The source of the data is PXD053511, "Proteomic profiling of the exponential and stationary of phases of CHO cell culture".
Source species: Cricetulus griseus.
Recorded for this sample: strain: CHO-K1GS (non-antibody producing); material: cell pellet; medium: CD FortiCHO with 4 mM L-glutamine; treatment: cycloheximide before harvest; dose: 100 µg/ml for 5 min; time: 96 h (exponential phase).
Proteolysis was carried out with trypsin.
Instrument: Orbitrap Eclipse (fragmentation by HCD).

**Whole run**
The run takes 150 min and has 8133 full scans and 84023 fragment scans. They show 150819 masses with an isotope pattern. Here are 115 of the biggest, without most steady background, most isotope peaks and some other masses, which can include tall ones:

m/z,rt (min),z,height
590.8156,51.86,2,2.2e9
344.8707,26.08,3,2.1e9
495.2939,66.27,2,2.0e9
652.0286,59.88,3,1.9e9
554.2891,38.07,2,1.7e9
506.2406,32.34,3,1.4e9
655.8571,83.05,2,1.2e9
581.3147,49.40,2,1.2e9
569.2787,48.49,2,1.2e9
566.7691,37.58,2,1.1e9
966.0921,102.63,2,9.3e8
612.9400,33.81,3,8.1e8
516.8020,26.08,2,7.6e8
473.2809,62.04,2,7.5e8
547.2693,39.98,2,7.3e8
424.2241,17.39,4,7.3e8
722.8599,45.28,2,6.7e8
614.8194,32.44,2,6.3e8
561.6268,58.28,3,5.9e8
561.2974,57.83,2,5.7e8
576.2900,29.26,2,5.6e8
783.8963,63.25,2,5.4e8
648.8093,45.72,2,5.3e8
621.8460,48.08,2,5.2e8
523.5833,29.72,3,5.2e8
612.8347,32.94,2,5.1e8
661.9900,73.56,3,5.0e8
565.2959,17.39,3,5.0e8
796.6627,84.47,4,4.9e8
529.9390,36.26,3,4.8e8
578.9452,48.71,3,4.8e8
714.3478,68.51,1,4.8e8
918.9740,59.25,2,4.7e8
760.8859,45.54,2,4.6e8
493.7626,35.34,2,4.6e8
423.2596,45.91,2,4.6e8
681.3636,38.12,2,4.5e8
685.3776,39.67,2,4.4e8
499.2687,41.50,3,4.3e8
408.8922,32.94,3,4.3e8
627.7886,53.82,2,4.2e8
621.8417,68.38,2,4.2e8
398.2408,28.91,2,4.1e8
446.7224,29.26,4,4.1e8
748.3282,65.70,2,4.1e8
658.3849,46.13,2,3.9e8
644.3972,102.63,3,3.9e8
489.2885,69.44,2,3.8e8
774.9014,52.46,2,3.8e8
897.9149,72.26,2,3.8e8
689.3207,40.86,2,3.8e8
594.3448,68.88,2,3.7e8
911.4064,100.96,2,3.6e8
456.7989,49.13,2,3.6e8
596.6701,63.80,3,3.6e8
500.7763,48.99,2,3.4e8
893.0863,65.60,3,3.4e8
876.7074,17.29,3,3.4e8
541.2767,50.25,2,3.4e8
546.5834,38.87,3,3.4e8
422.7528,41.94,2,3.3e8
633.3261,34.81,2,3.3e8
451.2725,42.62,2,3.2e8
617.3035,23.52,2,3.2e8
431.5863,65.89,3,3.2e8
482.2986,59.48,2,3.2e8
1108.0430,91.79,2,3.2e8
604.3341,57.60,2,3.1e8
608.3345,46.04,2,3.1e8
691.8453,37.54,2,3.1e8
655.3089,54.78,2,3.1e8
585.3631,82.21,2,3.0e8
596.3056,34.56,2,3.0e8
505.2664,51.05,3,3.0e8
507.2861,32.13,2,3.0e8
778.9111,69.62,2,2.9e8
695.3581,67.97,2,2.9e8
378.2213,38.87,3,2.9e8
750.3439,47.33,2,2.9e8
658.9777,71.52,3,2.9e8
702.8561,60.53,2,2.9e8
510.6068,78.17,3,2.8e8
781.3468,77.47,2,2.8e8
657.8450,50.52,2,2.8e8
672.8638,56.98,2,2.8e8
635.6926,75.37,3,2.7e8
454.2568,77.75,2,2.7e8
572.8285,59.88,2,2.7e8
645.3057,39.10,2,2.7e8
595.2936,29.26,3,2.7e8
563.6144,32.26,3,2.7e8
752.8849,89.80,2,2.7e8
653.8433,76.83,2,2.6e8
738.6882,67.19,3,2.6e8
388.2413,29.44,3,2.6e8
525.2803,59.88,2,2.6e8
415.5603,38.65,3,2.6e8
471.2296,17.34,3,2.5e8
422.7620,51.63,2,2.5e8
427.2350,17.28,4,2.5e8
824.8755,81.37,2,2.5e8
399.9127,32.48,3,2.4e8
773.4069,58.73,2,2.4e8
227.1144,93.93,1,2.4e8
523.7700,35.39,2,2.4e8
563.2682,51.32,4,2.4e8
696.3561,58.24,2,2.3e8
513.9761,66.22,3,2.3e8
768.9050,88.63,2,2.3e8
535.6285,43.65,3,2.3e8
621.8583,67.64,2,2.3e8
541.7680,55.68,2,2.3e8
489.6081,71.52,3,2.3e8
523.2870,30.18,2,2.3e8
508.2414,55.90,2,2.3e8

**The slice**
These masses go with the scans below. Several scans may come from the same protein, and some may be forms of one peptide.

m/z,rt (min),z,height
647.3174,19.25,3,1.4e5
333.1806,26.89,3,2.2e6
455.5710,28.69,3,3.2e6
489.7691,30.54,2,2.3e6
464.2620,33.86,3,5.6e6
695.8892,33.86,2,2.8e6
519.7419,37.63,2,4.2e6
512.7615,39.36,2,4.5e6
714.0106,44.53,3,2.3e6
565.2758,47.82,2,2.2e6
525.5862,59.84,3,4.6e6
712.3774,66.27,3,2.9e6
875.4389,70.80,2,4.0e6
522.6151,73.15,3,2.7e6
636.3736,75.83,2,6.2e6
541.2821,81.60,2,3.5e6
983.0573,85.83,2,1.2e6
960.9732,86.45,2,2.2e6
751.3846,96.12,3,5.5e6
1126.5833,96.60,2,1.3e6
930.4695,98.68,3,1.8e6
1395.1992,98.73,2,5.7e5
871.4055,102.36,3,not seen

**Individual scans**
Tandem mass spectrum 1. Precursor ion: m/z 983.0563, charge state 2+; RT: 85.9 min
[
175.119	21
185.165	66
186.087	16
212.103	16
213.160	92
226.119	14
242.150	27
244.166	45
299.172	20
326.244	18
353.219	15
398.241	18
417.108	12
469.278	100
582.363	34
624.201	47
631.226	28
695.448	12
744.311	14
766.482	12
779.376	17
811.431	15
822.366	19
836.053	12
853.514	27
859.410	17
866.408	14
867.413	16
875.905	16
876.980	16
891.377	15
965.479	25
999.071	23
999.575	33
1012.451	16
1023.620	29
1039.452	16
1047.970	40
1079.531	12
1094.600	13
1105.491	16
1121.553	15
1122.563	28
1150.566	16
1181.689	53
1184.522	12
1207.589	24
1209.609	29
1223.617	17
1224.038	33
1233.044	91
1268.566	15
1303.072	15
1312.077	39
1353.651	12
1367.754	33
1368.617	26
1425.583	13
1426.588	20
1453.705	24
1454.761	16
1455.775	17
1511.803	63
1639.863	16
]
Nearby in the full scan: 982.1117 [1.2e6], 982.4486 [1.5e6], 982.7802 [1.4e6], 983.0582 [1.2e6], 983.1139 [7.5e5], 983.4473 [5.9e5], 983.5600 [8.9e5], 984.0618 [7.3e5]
Suggested sequence: IVLQGSGEGTGLSALLPQPK
Confidence in the match: secure, 99%
From: Papillary renal cell carcinoma (translocation-associated) (Prcc, A0A8C2QJA6)
Explained peaks: 185.165 a2; 213.160 b2; 244.166 y2; 299.172 LQG internal; 326.244 b3; 398.241 VLQG internal; 469.278 y4; 582.363 y5; 695.448 y6; 766.482 y7; 811.431 y17-H2O 2+; 853.514 y8; 876.980 y18 2+; 1023.620 y10; 1181.689 y12; 1367.754 y14; 1511.803 y16; 1639.863 y17

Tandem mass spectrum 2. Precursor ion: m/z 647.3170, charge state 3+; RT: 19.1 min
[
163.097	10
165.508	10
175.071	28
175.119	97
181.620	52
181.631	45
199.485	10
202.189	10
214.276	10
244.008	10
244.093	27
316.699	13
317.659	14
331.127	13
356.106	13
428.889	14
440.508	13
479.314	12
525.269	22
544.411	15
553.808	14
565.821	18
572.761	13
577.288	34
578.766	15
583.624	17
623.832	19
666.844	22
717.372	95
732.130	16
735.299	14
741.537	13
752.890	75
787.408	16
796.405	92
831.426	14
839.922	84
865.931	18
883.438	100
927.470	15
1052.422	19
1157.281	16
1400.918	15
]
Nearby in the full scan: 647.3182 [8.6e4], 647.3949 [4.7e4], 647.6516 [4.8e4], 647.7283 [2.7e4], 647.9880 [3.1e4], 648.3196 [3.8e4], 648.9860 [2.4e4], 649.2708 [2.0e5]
Suggested sequence: SSSSSATSDTATSTQRPLR
Confidence in the match: probable, 90%
From: RNA-binding protein 15 (Rbm15, A0A8C2L987)
Explained peaks: 175.071 b2; 175.119 y1; 244.093 b3-H2O; 331.127 b4-H2O; 565.821 y10 2+; 666.844 y12 2+; 717.372 y13 2+; 752.890 y14 2+; 787.408 y15-H2O 2+; 796.405 y15 2+; 839.922 y16 2+; 883.438 y17 2+

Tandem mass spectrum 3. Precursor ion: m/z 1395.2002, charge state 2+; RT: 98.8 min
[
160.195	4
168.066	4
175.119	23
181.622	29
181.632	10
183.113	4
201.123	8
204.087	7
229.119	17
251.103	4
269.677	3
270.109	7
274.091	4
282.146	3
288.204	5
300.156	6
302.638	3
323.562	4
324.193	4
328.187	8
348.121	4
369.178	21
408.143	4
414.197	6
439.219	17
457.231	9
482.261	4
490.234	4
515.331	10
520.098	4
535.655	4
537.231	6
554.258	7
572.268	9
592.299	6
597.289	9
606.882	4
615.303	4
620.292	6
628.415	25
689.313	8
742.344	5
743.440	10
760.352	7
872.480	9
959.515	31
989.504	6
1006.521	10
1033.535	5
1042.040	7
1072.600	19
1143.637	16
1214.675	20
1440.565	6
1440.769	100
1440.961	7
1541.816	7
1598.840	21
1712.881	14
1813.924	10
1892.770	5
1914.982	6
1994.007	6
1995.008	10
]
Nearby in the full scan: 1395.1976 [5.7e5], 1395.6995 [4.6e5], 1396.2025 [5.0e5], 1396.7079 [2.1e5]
Suggested sequence: EVLDYSAPTTNGTPEAALSEDINLIR
Confidence in the match: secure, 99%
From: Signal recognition particle receptor subunit alpha (Srpra, G3HFJ5)
Explained peaks: 175.119 y1; 201.123 a2; 229.119 b2; 251.103 YS internal; 282.146 PTT-H2O internal; 288.204 y2; 300.156 PTT internal; 324.193 b3-H2O; 328.187 VLD internal; 369.178 PEAA internal; 414.197 PTTN internal; 439.219 b4-H2O; 457.231 b4; 482.261 PEAAL internal; 515.331 y4; 572.268 PTTNGT internal; 592.299 a5; 620.292 b5; 628.415 y5; 689.313 b6-H2O; 743.440 y6; 760.352 b7-H2O; 872.480 y7; 959.515 y8; 1006.521 y19 2+; 1033.535 y20-NH3 2+; 1042.040 y20 2+; 1072.600 y9; 1143.637 y10; 1214.675 y11; 1440.769 y13; 1541.816 y14; 1598.840 y15; 1712.881 y16; 1813.924 y17; 1914.982 y18; 1994.007 y19-H2O; 1995.008 y19-NH3

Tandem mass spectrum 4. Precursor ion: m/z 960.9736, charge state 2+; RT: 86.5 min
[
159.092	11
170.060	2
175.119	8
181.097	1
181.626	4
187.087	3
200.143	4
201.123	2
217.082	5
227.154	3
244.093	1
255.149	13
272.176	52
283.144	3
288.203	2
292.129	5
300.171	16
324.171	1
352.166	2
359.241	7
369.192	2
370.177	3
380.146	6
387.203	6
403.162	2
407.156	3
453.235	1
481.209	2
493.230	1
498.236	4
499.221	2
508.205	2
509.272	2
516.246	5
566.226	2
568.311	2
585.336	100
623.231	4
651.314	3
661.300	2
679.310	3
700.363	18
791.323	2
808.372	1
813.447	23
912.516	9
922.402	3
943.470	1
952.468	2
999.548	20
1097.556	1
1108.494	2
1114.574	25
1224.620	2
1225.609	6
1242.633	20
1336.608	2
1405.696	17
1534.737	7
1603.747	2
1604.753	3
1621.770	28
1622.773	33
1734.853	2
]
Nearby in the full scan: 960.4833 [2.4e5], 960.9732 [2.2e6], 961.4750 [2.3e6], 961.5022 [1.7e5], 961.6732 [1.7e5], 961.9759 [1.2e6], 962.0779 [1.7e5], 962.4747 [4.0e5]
Suggested sequence: WISEYQDSVLDPEALR
Confidence in the match: secure, 99%
From: Ribosomal RNA-processing protein 7 homolog A (Rrp7a, A0A9J7FA88)
Explained peaks: 159.092 immonium W; 175.119 y1; 201.123 IS internal; 217.082 SE internal; 244.093 QD internal; 272.176 a2; 288.203 y2; 292.129 YQ internal; 300.171 b2; 359.241 y3; 369.192 b3-H2O; 380.146 SEY internal; 387.203 b3; 407.156 YQD internal; 493.230 ISEY internal; 498.236 b4-H2O; 508.205 SEYQ internal; 516.246 b4; 568.311 y5-NH3; 585.336 y5; 651.314 a5; 661.300 b5-H2O; 679.310 b5; 700.363 y6; 813.447 y7; 912.516 y8; 922.402 b7; 999.548 y9; 1097.556 y10-NH3; 1108.494 b9; 1114.574 y10; 1224.620 y11-H2O; 1225.609 y11-NH3; 1242.633 y11; 1336.608 b11; 1405.696 y12; 1534.737 y13; 1603.747 y14-H2O; 1604.753 y14-NH3; 1621.770 y14; 1622.773 y14 13C; 1734.853 y15

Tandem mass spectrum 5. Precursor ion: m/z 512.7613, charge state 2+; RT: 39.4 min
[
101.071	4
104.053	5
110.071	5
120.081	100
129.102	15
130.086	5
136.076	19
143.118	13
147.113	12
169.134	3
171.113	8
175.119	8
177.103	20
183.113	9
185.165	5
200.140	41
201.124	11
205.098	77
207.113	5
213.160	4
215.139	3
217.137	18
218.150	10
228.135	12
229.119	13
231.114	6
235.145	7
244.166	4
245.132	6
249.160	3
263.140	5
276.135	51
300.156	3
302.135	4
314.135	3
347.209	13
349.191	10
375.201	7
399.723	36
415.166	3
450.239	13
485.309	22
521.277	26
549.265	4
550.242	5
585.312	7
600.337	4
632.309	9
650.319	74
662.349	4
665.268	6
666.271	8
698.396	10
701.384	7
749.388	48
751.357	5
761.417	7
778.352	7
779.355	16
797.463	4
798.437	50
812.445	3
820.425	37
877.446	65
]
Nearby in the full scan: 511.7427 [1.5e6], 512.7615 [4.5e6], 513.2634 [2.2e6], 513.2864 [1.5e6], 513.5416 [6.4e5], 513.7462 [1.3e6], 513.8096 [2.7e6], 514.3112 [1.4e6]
Suggested sequence: FGAVEATMAK
Confidence in the match: secure, 99%
From: Prostaglandin E synthase 2 (Ptges2, A0A8C2M156)
Explained peaks: 104.053 immonium M; 120.081 immonium F; 129.102 y1-H2O; 130.086 y1-NH3; 143.118 AV-CO internal; 147.113 y1; 171.113 AV internal; 177.103 a2; 200.140 y2-H2O; 201.124 y2-NH3; 205.098 b2; 218.150 y2; 228.135 GAV internal; 229.119 VE internal; 276.135 b3; 300.156 AVE internal; 302.135 EAT internal; 347.209 a4; 349.191 y3; 375.201 b4; 450.239 y4; 521.277 y5; 632.309 y6-H2O; 650.319 y6; 749.388 y7; 820.425 y8; 877.446 y9

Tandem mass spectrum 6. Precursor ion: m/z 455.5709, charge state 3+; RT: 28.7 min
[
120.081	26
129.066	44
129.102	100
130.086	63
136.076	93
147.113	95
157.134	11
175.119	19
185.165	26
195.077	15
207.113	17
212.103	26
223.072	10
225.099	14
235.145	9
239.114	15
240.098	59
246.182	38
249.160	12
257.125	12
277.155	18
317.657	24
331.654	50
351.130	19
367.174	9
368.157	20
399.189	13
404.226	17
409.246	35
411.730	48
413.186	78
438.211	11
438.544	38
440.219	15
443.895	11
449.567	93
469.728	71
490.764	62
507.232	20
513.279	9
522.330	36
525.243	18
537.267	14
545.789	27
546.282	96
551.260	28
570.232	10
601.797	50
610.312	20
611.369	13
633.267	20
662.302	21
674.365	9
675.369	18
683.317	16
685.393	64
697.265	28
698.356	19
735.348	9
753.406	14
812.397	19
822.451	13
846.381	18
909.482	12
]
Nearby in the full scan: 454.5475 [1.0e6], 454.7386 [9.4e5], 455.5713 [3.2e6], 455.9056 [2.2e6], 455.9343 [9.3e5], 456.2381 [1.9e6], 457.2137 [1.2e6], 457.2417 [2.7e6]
Suggested sequence: QQQASHYLYVK
Confidence in the match: secure, 99%
From: Ribosomal RNA-processing protein 7 homolog A (Rrp7a, A0A9J7FA88)
Explained peaks: 129.102 y1-H2O; 130.086 y1-NH3; 136.076 immonium Y; 147.113 y1; 225.099 SH internal; 239.114 b2-H2O; 240.098 b2-NH3; 246.182 y2; 249.160 YL-CO internal; 257.125 b2; 277.155 YL internal; 331.654 b6-H2O 2+; 367.174 b3-H2O; 368.157 b3-NH3; 409.246 y3; 411.730 y6 2+; 413.186 b7-H2O 2+; 438.211 b4-H2O; 440.219 YLY internal; 449.567 precursor-H2O 3+; 469.728 b8-H2O 2+; 490.764 y8 2+; 522.330 y4; 525.243 b5-H2O; 545.789 y9-H2O 2+; 546.282 y9-NH3 2+; 551.260 b9-H2O 2+; 610.312 y10-NH3 2+; 662.302 b6-H2O; 685.393 y5; 822.451 y6; 909.482 y7

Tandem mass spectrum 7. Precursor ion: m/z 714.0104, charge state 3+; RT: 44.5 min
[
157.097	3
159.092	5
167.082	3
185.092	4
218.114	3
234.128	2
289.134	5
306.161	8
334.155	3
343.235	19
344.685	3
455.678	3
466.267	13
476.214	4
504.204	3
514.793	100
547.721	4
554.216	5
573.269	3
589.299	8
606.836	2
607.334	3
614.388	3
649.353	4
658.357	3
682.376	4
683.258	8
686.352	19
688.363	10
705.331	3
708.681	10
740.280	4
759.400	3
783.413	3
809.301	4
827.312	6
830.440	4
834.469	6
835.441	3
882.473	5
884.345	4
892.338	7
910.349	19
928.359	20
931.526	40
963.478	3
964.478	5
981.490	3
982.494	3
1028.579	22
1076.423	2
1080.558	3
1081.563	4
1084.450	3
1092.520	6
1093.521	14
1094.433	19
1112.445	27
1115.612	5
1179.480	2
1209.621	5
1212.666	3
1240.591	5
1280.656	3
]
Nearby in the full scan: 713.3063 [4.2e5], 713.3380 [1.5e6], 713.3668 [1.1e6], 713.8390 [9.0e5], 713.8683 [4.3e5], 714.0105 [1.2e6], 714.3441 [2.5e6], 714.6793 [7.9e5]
Suggested sequence: AGAC[+57.0215]GHEGSTPSPPGYSAIPVK
Confidence in the match: secure, 99%
From: Ribosomal RNA-processing protein 7 homolog A (Rrp7a, A0A9J7FA88)
Explained peaks: 157.097 PS-CO internal; 167.082 PS-H2O internal; 185.092 PS internal; 343.235 y3; 455.678 b10-H2O 2+; 466.267 y9 2+; 476.214 PGYSA internal; 504.204 b11-H2O 2+; 514.793 y10 2+; 547.721 b12-H2O 2+; 554.216 b6; 573.269 PPGYSA internal; 589.299 PGYSAI internal; 606.836 y12 2+; 607.334 y12 2+ 13C; 614.388 y6; 683.258 b7; 740.280 b8; 809.301 b9-H2O; 827.312 b9; 834.469 y8; 910.349 b10-H2O; 928.359 b10; 931.526 y9; 1028.579 y10; 1084.450 a12; 1094.433 b12-H2O; 1112.445 b12; 1115.612 y11; 1212.666 y12

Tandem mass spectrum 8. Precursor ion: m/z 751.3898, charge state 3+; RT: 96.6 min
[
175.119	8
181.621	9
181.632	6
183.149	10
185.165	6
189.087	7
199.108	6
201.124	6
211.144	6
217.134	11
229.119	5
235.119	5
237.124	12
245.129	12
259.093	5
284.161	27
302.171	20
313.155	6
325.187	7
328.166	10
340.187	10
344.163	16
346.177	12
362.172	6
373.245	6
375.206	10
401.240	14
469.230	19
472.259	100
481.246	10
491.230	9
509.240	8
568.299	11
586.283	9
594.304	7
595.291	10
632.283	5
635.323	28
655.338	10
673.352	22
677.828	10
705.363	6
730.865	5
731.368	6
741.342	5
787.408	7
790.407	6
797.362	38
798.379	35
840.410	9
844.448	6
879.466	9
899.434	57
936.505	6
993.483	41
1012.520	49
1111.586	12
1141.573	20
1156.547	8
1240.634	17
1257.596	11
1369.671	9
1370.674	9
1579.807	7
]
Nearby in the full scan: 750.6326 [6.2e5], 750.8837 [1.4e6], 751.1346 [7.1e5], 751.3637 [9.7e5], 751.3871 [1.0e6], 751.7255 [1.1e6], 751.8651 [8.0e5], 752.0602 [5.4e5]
Suggested sequence: TSLVSGQPLEEVITYYPPMK
Confidence in the match: secure, 99%
From: Prostaglandin E synthase 2 (Ptges2, A0A8C2M156)
Explained peaks: 183.149 PL-CO internal; 189.087 b2; 201.124 SL internal; 211.144 PL internal; 229.119 EV internal; 259.093 EE internal; 284.161 b3-H2O; 302.171 b3; 340.187 PLE internal; 373.245 a4; 375.206 y3; 401.240 b4; 469.230 PLEE internal; 472.259 y4; 568.299 PLEEV internal; 635.323 y5; 655.338 b7-H2O; 673.352 b7; 790.407 y13 2+; 798.379 y6; 899.434 y7; 1111.586 y9; 1141.573 b11; 1240.634 b12; 1369.671 y11; 1370.674 y11 13C; 1579.807 y13
Likely also present: FPTYPVPHYSFF (2+, m/z 751.36): 245.129 b2; 313.155 y2; 346.177 b3; 509.240 b4; 705.363 b6; 797.362 y6; 993.483 y8; 1156.547 y9; 1257.596 y10

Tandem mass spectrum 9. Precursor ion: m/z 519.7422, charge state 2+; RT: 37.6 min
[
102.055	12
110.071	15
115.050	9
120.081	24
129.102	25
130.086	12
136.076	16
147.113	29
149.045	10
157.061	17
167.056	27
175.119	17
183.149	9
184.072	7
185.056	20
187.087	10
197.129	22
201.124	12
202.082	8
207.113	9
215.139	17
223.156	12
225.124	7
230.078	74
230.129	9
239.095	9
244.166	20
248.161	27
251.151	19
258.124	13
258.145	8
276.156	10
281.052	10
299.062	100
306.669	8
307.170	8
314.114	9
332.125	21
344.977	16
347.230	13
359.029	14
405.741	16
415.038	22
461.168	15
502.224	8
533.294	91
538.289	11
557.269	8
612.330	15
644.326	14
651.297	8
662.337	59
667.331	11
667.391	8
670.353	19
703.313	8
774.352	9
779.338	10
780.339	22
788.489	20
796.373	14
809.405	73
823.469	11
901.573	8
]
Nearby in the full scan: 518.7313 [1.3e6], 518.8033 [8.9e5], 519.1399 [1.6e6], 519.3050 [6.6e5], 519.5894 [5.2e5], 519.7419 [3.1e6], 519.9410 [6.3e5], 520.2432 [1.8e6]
Suggested sequence: TLVC[+57.0215]ESDSK
Confidence in the match: outside chance, 35%
Alternatives: other (favoured, 65%)
From: Gametocyte specific factor 2 (LOC100768452, A0A8C2MC30), if the peptide is right
Explained peaks: 102.055 immonium E; 129.102 y1-H2O; 130.086 y1-NH3; 147.113 y1; 197.129 b2-H2O; 215.139 b2

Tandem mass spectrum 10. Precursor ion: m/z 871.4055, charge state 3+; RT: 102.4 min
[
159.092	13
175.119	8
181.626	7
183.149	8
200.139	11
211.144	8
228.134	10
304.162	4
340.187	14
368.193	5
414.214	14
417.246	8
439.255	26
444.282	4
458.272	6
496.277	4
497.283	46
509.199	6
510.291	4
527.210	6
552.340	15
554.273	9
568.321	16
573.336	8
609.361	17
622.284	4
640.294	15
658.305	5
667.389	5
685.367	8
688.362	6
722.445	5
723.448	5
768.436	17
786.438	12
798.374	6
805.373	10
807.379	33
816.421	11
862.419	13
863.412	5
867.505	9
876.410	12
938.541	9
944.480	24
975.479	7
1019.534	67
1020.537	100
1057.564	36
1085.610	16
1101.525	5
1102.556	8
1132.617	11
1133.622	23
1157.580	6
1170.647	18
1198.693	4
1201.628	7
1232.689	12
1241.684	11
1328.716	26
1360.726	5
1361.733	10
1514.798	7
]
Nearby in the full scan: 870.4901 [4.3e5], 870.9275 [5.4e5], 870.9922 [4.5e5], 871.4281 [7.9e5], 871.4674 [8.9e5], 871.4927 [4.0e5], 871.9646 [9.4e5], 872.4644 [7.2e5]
Suggested sequence: LQLLDGEYEVAMQEMEEC[+57.0215]PISK
Confidence in the match: uncertain, 60%
Alternatives: other (uncertain, 40%)
From: SUZ12 polycomb repressive complex 2 subunit (Suz12, A0A8C2LZF2), if the peptide is right
Explained peaks: 444.282 y4
Likely also present: NLWSAILQQDGVLER (2+, m/z 871.47): 175.119 y1; 228.134 b2; 304.162 y2; 414.214 b3; 417.246 y3; 573.336 y5; 685.367 b6; 688.362 y6; 816.421 y7; 944.480 y8; 1057.564 y9; 1170.647 y10; 1241.684 y11; 1328.716 y12; 1514.798 y13

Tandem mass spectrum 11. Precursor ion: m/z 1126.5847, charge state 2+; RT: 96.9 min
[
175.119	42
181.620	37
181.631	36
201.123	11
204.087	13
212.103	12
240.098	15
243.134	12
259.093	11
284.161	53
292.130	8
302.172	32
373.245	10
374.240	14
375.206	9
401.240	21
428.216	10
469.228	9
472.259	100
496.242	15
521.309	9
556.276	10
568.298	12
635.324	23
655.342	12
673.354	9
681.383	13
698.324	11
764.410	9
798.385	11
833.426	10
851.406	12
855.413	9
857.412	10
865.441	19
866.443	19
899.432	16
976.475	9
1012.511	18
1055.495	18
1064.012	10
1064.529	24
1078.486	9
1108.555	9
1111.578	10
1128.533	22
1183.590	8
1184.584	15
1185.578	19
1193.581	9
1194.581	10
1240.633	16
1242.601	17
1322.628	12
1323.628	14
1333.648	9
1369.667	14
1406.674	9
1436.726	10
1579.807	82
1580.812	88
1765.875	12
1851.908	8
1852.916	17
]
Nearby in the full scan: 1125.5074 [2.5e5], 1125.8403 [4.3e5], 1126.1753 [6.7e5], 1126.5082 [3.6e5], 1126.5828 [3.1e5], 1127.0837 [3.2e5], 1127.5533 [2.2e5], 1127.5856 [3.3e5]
Same neutral mass as scan 8, at another charge and at about the same time. Shared peaks include scan 8's y3, y4, y5, y6, y7, y9, y11 and y13.
Suggested sequence: TSLVSGQPLEEVITYYPPMK
Confidence in the match: secure, 99%
From: Prostaglandin E synthase 2 (Ptges2, A0A8C2M156)
Explained peaks: 284.161 b3-H2O; 302.172 b3; 373.245 a4; 375.206 y3; 401.240 b4; 469.228 PLEE internal; 472.259 y4; 568.298 PLEEV internal; 635.324 y5; 655.342 b7-H2O; 673.354 b7; 681.383 PLEEVI internal; 798.385 y6; 899.432 y7; 1111.578 y9; 1240.633 b12; 1369.667 y11; 1579.807 y13; 1580.812 y13 13C; 1851.908 y16; 1852.916 y16 13C

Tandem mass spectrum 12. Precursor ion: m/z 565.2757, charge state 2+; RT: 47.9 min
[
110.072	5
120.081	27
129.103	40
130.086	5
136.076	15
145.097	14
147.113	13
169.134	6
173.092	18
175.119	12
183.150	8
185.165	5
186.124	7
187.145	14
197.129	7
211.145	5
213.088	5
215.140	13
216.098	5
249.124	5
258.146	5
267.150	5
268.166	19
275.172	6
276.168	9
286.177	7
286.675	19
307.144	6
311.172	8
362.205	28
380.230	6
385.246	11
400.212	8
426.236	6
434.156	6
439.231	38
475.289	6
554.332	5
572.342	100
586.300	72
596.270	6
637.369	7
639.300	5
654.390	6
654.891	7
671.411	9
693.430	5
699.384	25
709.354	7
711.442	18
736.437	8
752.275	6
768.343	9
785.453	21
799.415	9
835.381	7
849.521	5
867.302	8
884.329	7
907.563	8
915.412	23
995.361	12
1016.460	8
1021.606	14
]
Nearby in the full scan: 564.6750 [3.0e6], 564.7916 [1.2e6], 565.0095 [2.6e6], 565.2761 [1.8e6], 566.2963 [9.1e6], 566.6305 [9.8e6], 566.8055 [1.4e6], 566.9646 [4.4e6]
Suggested sequence: LTFEEEAYK
Confidence in the match: secure, 99%
From: Protein HTATIP2 (H671_3g10108, A0A061IB05)
Explained peaks: 120.081 immonium F; 129.103 y1-H2O; 130.086 y1-NH3; 136.076 immonium Y; 147.113 y1; 187.145 a2; 197.129 b2-H2O; 215.140 b2; 362.205 b3; 639.300 y5; 768.343 y6; 915.412 y7; 1016.460 y8
Likely also present: ATLVKPTPVNVPISQK (3+, m/z 564.68): 173.092 b2; 275.172 y2; 286.177 b3; 385.246 b4; 475.289 y4; 572.342 y5; 671.411 y6; 711.442 b7; 785.453 y7; 907.563 b9; 1021.606 b10

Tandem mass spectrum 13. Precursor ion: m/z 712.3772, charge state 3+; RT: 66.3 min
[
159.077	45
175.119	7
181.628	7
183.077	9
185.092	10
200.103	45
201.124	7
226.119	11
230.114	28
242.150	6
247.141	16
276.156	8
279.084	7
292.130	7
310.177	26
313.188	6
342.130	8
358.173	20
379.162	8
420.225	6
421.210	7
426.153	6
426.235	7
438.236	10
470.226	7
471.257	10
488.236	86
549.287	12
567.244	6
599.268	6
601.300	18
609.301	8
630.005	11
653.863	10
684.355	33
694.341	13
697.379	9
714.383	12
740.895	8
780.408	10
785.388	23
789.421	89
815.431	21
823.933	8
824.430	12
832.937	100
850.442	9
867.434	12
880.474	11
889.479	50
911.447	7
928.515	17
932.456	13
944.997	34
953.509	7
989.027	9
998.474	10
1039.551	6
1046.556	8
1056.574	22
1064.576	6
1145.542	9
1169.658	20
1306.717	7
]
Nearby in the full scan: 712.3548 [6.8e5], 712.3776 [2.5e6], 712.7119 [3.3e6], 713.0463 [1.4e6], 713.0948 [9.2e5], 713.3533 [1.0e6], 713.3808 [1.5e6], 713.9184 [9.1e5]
Suggested sequence: SAAQLSPSSHLQLTLYQYK
Confidence in the match: secure, 99%
From: Prostaglandin E synthase 2 (Ptges2, A0A8C2M156)
Explained peaks: 159.077 b2; 185.092 SP internal; 200.103 AQ internal; 201.124 LS internal; 230.114 b3; 242.150 QL internal; 292.130 YQ internal; 310.177 y2; 313.188 AQL internal; 358.173 b4; 420.225 y3-H2O; 421.210 y3-NH3; 426.235 QLSP internal; 438.236 y3; 471.257 b5; 601.300 y4; 653.863 y10 2+; 697.379 y11 2+; 714.383 y5; 740.895 y12 2+; 780.408 y13-H2O 2+; 789.421 y13 2+; 815.431 y6; 823.933 y14-H2O 2+; 824.430 y14-NH3 2+; 832.937 y14 2+; 880.474 y15-H2O 2+; 889.479 y15 2+; 928.515 y7; 944.997 y16-NH3 2+; 953.509 y16 2+; 989.027 y17 2+; 1039.551 y8-NH3; 1056.574 y8; 1169.658 y9; 1306.717 y10

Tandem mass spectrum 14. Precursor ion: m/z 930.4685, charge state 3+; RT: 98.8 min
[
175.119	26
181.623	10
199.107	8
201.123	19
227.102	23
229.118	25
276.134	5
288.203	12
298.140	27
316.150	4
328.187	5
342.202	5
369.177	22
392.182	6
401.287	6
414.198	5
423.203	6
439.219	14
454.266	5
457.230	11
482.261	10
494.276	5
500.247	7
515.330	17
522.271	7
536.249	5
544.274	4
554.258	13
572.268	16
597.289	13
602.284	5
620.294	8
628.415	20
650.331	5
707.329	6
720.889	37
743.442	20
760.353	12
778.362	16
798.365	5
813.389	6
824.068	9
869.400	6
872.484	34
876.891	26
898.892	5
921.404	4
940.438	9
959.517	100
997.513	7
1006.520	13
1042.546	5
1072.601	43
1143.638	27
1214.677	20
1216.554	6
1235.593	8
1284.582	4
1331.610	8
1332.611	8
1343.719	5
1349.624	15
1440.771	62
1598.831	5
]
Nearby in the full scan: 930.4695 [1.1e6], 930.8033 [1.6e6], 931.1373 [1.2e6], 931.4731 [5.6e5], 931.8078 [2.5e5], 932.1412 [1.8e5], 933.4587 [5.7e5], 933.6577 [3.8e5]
Same neutral mass as scan 3, at another charge and at about the same time. Recurring here: that scan's y7, y8, y9, y10, y11, y13, y15 and y19 2+.
Suggested sequence: EVLDYSAPTTNGTPEAALSEDINLIR
Confidence in the match: secure, 99%
From: Signal recognition particle receptor subunit alpha (Srpra, G3HFJ5)
Explained peaks: 175.119 y1; 199.107 PT internal; 201.123 a2; 227.102 PE internal; 229.118 b2; 288.203 y2; 298.140 PEA internal; 328.187 VLD internal; 342.202 b3; 369.177 PEAA internal; 392.182 LDY internal; 401.287 y3; 414.198 PTTN internal; 439.219 b4-H2O; 457.230 b4; 482.261 PEAAL internal; 515.330 y4; 572.268 PTTNGT internal; 602.284 b5-H2O; 620.294 b5; 628.415 y5; 707.329 b6; 720.889 y13 2+; 743.442 y6; 760.353 b7-H2O; 778.362 b7; 872.484 y7; 959.517 y8; 997.513 y19-H2O 2+; 1006.520 y19 2+; 1072.601 y9; 1143.638 y10; 1214.677 y11; 1331.610 b13-H2O; 1332.611 b13-H2O 13C; 1343.719 y12; 1349.624 b13; 1440.771 y13; 1598.831 y15

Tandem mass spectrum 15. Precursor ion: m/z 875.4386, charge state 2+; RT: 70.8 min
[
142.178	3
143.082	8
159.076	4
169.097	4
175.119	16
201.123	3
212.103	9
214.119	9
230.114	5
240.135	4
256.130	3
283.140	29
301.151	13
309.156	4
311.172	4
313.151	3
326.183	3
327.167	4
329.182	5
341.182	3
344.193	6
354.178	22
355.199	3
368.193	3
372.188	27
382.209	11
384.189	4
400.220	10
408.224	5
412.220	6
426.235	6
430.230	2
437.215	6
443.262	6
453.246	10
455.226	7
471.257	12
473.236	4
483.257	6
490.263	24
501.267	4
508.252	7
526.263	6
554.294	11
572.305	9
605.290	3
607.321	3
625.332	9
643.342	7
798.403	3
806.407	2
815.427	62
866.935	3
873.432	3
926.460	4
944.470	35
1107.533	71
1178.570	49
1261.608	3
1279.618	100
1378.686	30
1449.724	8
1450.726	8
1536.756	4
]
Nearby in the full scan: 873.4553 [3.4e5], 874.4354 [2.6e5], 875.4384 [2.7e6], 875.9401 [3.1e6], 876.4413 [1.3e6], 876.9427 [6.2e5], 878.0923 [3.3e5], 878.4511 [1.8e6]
Suggested sequence: AAASAVTAYEPLDSLDR
Confidence in the match: secure, 99%
From: RNA-binding protein 15 (Rbm15, A0A8C2L987)
Explained peaks: 143.082 b2; 159.076 AS internal; 175.119 y1; 201.123 VT internal; 212.103 AAS-H2O internal; 214.119 b3; 230.114 AAS internal; 283.140 b4-H2O; 301.151 b4; 329.182 ASAV internal; 344.193 a5; 354.178 b5-H2O; 372.188 b5; 443.262 a6; 453.246 b6-H2O; 471.257 b6; 473.236 y4-NH3; 490.263 y4; 554.294 b7-H2O; 572.305 b7; 605.290 y5; 625.332 b8-H2O; 643.342 b8; 798.403 y7-NH3; 806.407 b9; 815.427 y7; 926.460 y8-H2O; 944.470 y8; 1107.533 y9; 1178.570 y10; 1261.608 y11-H2O; 1279.618 y11; 1378.686 y12; 1449.724 y13; 1450.726 y13 13C; 1536.756 y14

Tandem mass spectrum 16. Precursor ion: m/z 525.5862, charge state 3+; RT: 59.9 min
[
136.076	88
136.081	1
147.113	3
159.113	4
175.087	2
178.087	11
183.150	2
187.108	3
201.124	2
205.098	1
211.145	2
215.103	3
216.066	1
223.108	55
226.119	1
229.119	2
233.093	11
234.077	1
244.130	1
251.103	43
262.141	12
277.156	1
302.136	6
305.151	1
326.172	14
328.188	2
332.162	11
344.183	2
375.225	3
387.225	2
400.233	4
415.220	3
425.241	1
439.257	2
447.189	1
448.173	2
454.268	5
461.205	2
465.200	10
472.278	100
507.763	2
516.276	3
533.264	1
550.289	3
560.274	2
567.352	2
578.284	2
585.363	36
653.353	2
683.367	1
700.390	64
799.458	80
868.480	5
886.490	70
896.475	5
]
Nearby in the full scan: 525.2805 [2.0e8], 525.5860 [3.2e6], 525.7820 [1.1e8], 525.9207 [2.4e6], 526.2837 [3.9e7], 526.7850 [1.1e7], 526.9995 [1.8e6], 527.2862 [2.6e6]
Suggested sequence: VEVDTFMEAYDKK
Confidence in the match: uncertain, 45%
Alternatives: other (uncertain, 55%)
From: Ribosomal RNA-processing protein 7 homolog A (Rrp7a, A0A9J7FA88), if the peptide is right
Explained peaks: 136.076 immonium Y; 147.113 y1; 187.108 y3-NH3 2+; 201.124 a2; 229.119 b2; 277.156 y4 2+; 328.188 b3
Likely also present: YSVDIPLDK (2+, m/z 525.28): 251.103 b2; 262.141 y2; 375.225 y3; 465.200 b4; 472.278 y4; 578.284 b5; 585.363 y5; 700.390 y6; 799.458 y7; 886.490 y8

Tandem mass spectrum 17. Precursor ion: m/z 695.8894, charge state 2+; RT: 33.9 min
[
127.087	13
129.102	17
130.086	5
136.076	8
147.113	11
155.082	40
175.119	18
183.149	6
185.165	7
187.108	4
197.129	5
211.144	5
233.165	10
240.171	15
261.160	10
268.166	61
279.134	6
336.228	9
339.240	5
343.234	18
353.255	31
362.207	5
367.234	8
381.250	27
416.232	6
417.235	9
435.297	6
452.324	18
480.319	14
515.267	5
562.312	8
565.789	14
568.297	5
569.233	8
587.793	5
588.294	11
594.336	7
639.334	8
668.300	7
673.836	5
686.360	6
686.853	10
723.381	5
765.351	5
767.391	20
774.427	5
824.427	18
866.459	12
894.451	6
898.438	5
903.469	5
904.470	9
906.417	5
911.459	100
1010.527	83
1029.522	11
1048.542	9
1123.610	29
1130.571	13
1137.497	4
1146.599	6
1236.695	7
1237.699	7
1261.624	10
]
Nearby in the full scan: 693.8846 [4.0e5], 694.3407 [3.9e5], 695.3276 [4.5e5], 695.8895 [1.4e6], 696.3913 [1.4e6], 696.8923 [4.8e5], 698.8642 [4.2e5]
Suggested sequence: GPLLVSTENHPVK
Confidence in the match: secure, 99%
From: Ribosomal RNA-processing protein 7 homolog A (Rrp7a, A0A9J7FA88)
Explained peaks: 127.087 a2; 129.102 y1-H2O; 130.086 y1-NH3; 147.113 y1; 155.082 b2; 183.149 PL-CO internal; 187.108 VS internal; 197.129 PV internal; 211.144 PL internal; 240.171 a3; 268.166 b3; 343.234 y3; 353.255 a4; 381.250 b4; 452.324 a5; 480.319 b5; 562.312 y10 2+; 594.336 y5; 723.381 y6; 824.427 y7; 894.451 b9-NH3; 911.459 y8; 1010.527 y9; 1048.542 b10; 1123.610 y10; 1236.695 y11; 1237.699 y11 13C

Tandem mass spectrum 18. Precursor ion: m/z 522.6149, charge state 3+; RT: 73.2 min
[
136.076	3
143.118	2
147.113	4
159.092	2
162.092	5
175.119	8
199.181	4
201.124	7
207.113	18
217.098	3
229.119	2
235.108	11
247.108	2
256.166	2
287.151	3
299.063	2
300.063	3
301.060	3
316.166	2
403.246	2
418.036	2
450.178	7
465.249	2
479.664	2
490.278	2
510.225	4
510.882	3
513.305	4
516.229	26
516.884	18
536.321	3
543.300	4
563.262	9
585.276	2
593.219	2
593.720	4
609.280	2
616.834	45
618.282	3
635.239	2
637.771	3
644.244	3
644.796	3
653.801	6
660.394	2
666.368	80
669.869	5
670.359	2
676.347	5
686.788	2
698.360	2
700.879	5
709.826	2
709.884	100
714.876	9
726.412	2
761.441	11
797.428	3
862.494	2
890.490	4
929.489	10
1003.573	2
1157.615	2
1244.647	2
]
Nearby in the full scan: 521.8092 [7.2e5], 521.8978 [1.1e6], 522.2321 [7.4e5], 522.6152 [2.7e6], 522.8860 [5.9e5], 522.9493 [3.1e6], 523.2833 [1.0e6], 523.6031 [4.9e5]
Suggested sequence: FSVFRPGVLLC[+57.0215]DR
Confidence in the match: secure, 99%
From: Protein HTATIP2 (H671_3g10108, A0A061IB05)
Explained peaks: 175.119 y1; 207.113 a2; 217.098 b2-H2O; 235.108 b2; 316.166 b3-H2O; 403.246 VFR internal; 450.178 y3; 465.249 y8 2+; 490.278 SVFR internal; 543.300 y9 2+; 563.262 y4; 616.834 y10 2+; 666.368 y11 2+; 676.347 y5; 700.879 y12-H2O 2+; 709.884 y12 2+; 862.494 a8; 890.490 b8; 929.489 y8; 1003.573 b9

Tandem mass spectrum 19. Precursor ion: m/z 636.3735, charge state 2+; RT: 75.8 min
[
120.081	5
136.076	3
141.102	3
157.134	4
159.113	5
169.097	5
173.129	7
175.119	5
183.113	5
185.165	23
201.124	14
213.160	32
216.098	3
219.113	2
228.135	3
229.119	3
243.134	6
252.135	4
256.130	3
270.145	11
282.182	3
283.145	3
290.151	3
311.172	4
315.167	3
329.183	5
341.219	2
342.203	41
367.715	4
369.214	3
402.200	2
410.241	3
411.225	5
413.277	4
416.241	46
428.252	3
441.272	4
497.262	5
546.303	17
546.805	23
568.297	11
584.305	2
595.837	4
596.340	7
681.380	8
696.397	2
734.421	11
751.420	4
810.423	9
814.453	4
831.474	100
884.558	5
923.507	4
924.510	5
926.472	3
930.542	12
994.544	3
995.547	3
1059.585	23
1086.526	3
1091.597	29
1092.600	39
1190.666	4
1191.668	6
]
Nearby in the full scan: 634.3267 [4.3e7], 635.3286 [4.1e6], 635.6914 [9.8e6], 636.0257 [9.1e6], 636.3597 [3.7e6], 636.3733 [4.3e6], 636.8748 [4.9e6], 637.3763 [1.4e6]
Suggested sequence: VLEVPPIVYSR
Confidence in the match: secure, 99%
From: Cytosolic acyl coenzyme A thioester hydrolase (Acot7, A0A8C2LKR1)
Explained peaks: 136.076 immonium Y; 175.119 y1; 185.165 a2; 213.160 b2; 229.119 EV internal; 243.134 LE internal; 342.203 b3; 367.715 y6 2+; 413.277 a4; 416.241 y7 2+; 441.272 b4; 734.421 y6; 814.453 y7-NH3; 831.474 y7; 930.542 y8; 1059.585 y9
Likely also present: ISSVQSIVPALEIANAHR (3+, m/z 635.69): 201.124 b2; 497.262 y4; 568.297 y5; 681.380 y6; 810.423 y7; 923.507 y8; 994.544 y9; 1091.597 y10; 1190.666 y11

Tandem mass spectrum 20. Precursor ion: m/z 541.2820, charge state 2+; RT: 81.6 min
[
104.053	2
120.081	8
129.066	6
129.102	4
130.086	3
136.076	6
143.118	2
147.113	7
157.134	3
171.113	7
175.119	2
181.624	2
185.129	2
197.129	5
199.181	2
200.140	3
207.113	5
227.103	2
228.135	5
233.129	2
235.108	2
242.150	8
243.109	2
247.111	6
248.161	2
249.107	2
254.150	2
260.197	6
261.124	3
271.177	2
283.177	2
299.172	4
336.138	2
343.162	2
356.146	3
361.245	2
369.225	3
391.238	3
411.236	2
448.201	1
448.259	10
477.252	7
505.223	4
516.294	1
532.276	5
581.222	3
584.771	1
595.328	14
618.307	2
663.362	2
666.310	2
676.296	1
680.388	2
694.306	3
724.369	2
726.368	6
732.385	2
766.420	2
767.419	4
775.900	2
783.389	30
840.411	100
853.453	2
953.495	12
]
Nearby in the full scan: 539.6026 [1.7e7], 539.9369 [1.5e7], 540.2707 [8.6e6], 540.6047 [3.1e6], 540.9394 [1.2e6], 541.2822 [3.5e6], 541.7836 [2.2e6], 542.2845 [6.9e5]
Suggested sequence: GALGGMFGMLK
Confidence in the match: secure, 99%
From: Signal recognition particle receptor subunit alpha (Srpra, G3HFJ5)
Explained peaks: 104.053 immonium M; 120.081 immonium F; 129.066 b2; 129.102 y1-H2O; 130.086 y1-NH3; 143.118 LG-CO internal; 147.113 y1; 157.134 AL-CO internal; 171.113 LG internal; 185.129 AL internal; 228.135 LGG internal; 242.150 b3; 260.197 y2; 271.177 a4; 299.172 b4; 336.138 GMF internal; 391.238 y3; 448.259 y4; 477.252 y9 2+; 532.276 precursor-H2O 2+; 595.328 y5; 726.368 y6; 783.389 y7; 840.411 y8; 953.495 y9

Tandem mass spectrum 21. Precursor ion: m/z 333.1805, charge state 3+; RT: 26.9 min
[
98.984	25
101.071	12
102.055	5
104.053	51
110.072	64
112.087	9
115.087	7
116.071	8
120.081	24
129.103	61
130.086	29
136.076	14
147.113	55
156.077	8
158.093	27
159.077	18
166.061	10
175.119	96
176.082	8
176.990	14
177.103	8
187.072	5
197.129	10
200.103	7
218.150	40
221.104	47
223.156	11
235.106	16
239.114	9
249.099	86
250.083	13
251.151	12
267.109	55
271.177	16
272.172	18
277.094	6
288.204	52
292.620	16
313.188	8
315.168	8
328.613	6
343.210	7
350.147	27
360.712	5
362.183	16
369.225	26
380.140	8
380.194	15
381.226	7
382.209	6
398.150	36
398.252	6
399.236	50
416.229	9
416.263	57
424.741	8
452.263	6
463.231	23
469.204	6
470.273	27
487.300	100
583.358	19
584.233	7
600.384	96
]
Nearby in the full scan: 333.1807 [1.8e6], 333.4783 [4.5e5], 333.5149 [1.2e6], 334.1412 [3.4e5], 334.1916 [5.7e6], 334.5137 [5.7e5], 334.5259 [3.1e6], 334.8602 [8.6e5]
Suggested sequence: MEHLAQLR
Confidence in the match: secure, 99%
From: Ribosomal RNA-processing protein 7 homolog A (Rrp7a, A0A9J7FA88)
Explained peaks: 101.071 immonium Q; 102.055 immonium E; 104.053 immonium M; 110.072 immonium H; 112.087 immonium R-NH3; 158.093 y1-NH3; 175.119 y1; 200.103 AQ internal; 223.156 HL-CO internal; 239.114 EH-CO internal; 249.099 EH-H2O internal; 251.151 HL internal; 267.109 EH internal; 271.177 y2-NH3; 288.204 y2; 313.188 LAQ internal; 360.712 y6-NH3 2+; 362.183 EHL-H2O internal; 369.225 y6 2+; 380.140 b3-H2O; 380.194 EHL internal; 398.150 b3; 398.252 y3-H2O; 399.236 y3-NH3; 416.263 y3; 424.741 y7-H2O 2+; 470.273 y4-NH3; 487.300 y4; 583.358 y5-NH3; 600.384 y5

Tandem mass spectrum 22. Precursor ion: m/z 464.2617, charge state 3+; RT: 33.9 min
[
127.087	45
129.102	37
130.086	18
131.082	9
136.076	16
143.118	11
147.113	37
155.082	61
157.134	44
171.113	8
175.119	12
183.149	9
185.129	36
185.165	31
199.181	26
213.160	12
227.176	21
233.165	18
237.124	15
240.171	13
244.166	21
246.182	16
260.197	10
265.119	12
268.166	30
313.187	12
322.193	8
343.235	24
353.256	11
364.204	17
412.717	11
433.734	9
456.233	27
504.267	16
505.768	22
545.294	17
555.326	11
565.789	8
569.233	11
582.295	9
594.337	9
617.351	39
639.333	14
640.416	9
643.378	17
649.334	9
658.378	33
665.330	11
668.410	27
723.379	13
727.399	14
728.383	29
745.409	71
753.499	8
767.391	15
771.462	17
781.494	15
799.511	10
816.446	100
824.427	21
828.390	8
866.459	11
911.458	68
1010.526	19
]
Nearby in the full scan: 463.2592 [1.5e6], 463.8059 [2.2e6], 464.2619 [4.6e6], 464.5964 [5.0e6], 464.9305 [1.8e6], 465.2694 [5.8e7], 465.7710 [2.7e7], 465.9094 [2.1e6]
Same neutral mass as scan 17, at another charge and at about the same time. Shared peaks include scan 17's b3, y1, y3, y5, y6, y7, y8 and y9.
Suggested sequence: GPLLVSTENHPVK
Confidence in the match: secure, 99%
From: Ribosomal RNA-processing protein 7 homolog A (Rrp7a, A0A9J7FA88)
Explained peaks: 127.087 a2; 129.102 y1-H2O; 130.086 y1-NH3; 147.113 y1; 155.082 b2; 240.171 a3; 246.182 y2; 268.166 b3; 343.235 y3; 412.717 y7 2+; 456.233 y8 2+; 505.768 y9 2+; 594.337 y5; 658.378 y12-H2O 2+; 723.379 y6; 824.427 y7; 911.458 y8; 1010.526 y9

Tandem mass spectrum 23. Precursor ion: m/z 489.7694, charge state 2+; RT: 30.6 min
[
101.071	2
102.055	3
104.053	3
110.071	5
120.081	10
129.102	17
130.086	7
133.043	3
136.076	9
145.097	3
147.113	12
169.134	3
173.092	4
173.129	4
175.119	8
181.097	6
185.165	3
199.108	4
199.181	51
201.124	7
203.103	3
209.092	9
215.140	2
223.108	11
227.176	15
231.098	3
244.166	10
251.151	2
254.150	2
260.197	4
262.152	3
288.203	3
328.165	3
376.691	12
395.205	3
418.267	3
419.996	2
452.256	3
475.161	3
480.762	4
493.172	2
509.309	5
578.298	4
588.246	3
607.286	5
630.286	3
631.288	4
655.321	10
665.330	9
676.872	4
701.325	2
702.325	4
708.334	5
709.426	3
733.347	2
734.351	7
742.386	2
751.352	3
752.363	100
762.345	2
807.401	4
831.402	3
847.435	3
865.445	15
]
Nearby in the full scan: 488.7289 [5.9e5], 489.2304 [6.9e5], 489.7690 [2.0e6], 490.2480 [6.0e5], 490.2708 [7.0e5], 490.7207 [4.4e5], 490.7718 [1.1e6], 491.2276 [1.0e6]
Suggested sequence: LLSSC[+57.0215]GTIK
Confidence in the match: secure, 99%
From: Ribosomal RNA-processing protein 7 homolog A (Rrp7a, A0A9J7FA88)
Explained peaks: 129.102 y1-H2O; 130.086 y1-NH3; 133.043 immonium C(cam); 147.113 y1; 199.181 a2; 201.124 y4-NH3 2+; 215.140 TI internal; 227.176 b2; 260.197 y2; 418.267 y4; 480.762 precursor-H2O 2+; 578.298 y5; 665.330 y6; 701.325 b7-H2O; 734.351 y7-H2O; 752.363 y7; 847.435 y8-H2O; 865.445 y8

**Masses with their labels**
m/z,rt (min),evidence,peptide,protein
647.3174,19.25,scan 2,SSSSSATSDTATSTQRPLR,Rbm15
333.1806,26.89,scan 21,MEHLAQLR,Rrp7a
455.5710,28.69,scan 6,QQQASHYLYVK,Rrp7a
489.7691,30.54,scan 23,LLSSC[+57.0215]GTIK,Rrp7a
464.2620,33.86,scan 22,GPLLVSTENHPVK,Rrp7a
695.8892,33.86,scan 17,GPLLVSTENHPVK,Rrp7a
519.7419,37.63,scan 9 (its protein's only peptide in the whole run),TLVC[+57.0215]ESDSK (only a guess),"Gametocyte specific factor 2 (A0A8C2MC30), if the peptide is right (rests on one peptide)"
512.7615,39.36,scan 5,FGAVEATMAK,Ptges2
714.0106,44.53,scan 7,AGAC[+57.0215]GHEGSTPSPPGYSAIPVK,Rrp7a
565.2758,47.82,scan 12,LTFEEEAYK,Protein HTATIP2 (A0A061IB05)
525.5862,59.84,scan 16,VEVDTFMEAYDKK (only a guess),"Rrp7a, if the peptide is right"
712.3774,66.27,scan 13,SAAQLSPSSHLQLTLYQYK,Ptges2
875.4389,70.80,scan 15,AAASAVTAYEPLDSLDR,Rbm15
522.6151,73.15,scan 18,FSVFRPGVLLC[+57.0215]DR,Protein HTATIP2 (A0A061IB05)
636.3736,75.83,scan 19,VLEVPPIVYSR,Acot7
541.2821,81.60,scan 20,GALGGMFGMLK,Srpra
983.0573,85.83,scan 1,IVLQGSGEGTGLSALLPQPK,Prcc
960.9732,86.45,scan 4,WISEYQDSVLDPEALR,Rrp7a
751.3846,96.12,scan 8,TSLVSGQPLEEVITYYPPMK,Ptges2
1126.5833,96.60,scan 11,TSLVSGQPLEEVITYYPPMK,Ptges2
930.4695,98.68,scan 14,EVLDYSAPTTNGTPEAALSEDINLIR,Srpra
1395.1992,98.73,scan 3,EVLDYSAPTTNGTPEAALSEDINLIR,Srpra
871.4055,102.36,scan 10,LQLLDGEYEVAMQEMEEC[+57.0215]PISK (uncertain),"Suz12, if the peptide is right"

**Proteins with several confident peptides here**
- Scans 2 and 15: 2 peptides of RNA-binding protein 15 (Rbm15, A0A8C2L987). These scans cover residues 599-615 and 870-888 of its 960 residues.
- Scans 3, 14 and 20: 2 peptides of Signal recognition particle receptor subunit alpha (Srpra, G3HFJ5). These scans cover residues 256-281 and 313-323 of its 636 residues.
- Scans 4, 6, 7, 17, 21, 22 and 23: 6 peptides of Ribosomal RNA-processing protein 7 homolog A (Rrp7a, A0A9J7FA88). These scans cover residues 8-29, 33-43, 78-86, 137-149, 155-170 and 251-258 of its 280 residues. Scan 16 may belong here too.
- Scans 5, 8, 11 and 13: 3 peptides of Prostaglandin E synthase 2 (Ptges2, A0A8C2M156). These scans cover residues 89-107, 173-192 and 269-278 of its 382 residues.
- Scans 12 and 18: 2 peptides of Protein HTATIP2 (H671_3g10108, A0A061IB05). These scans cover residues 88-96 and 195-207 of its 476 residues.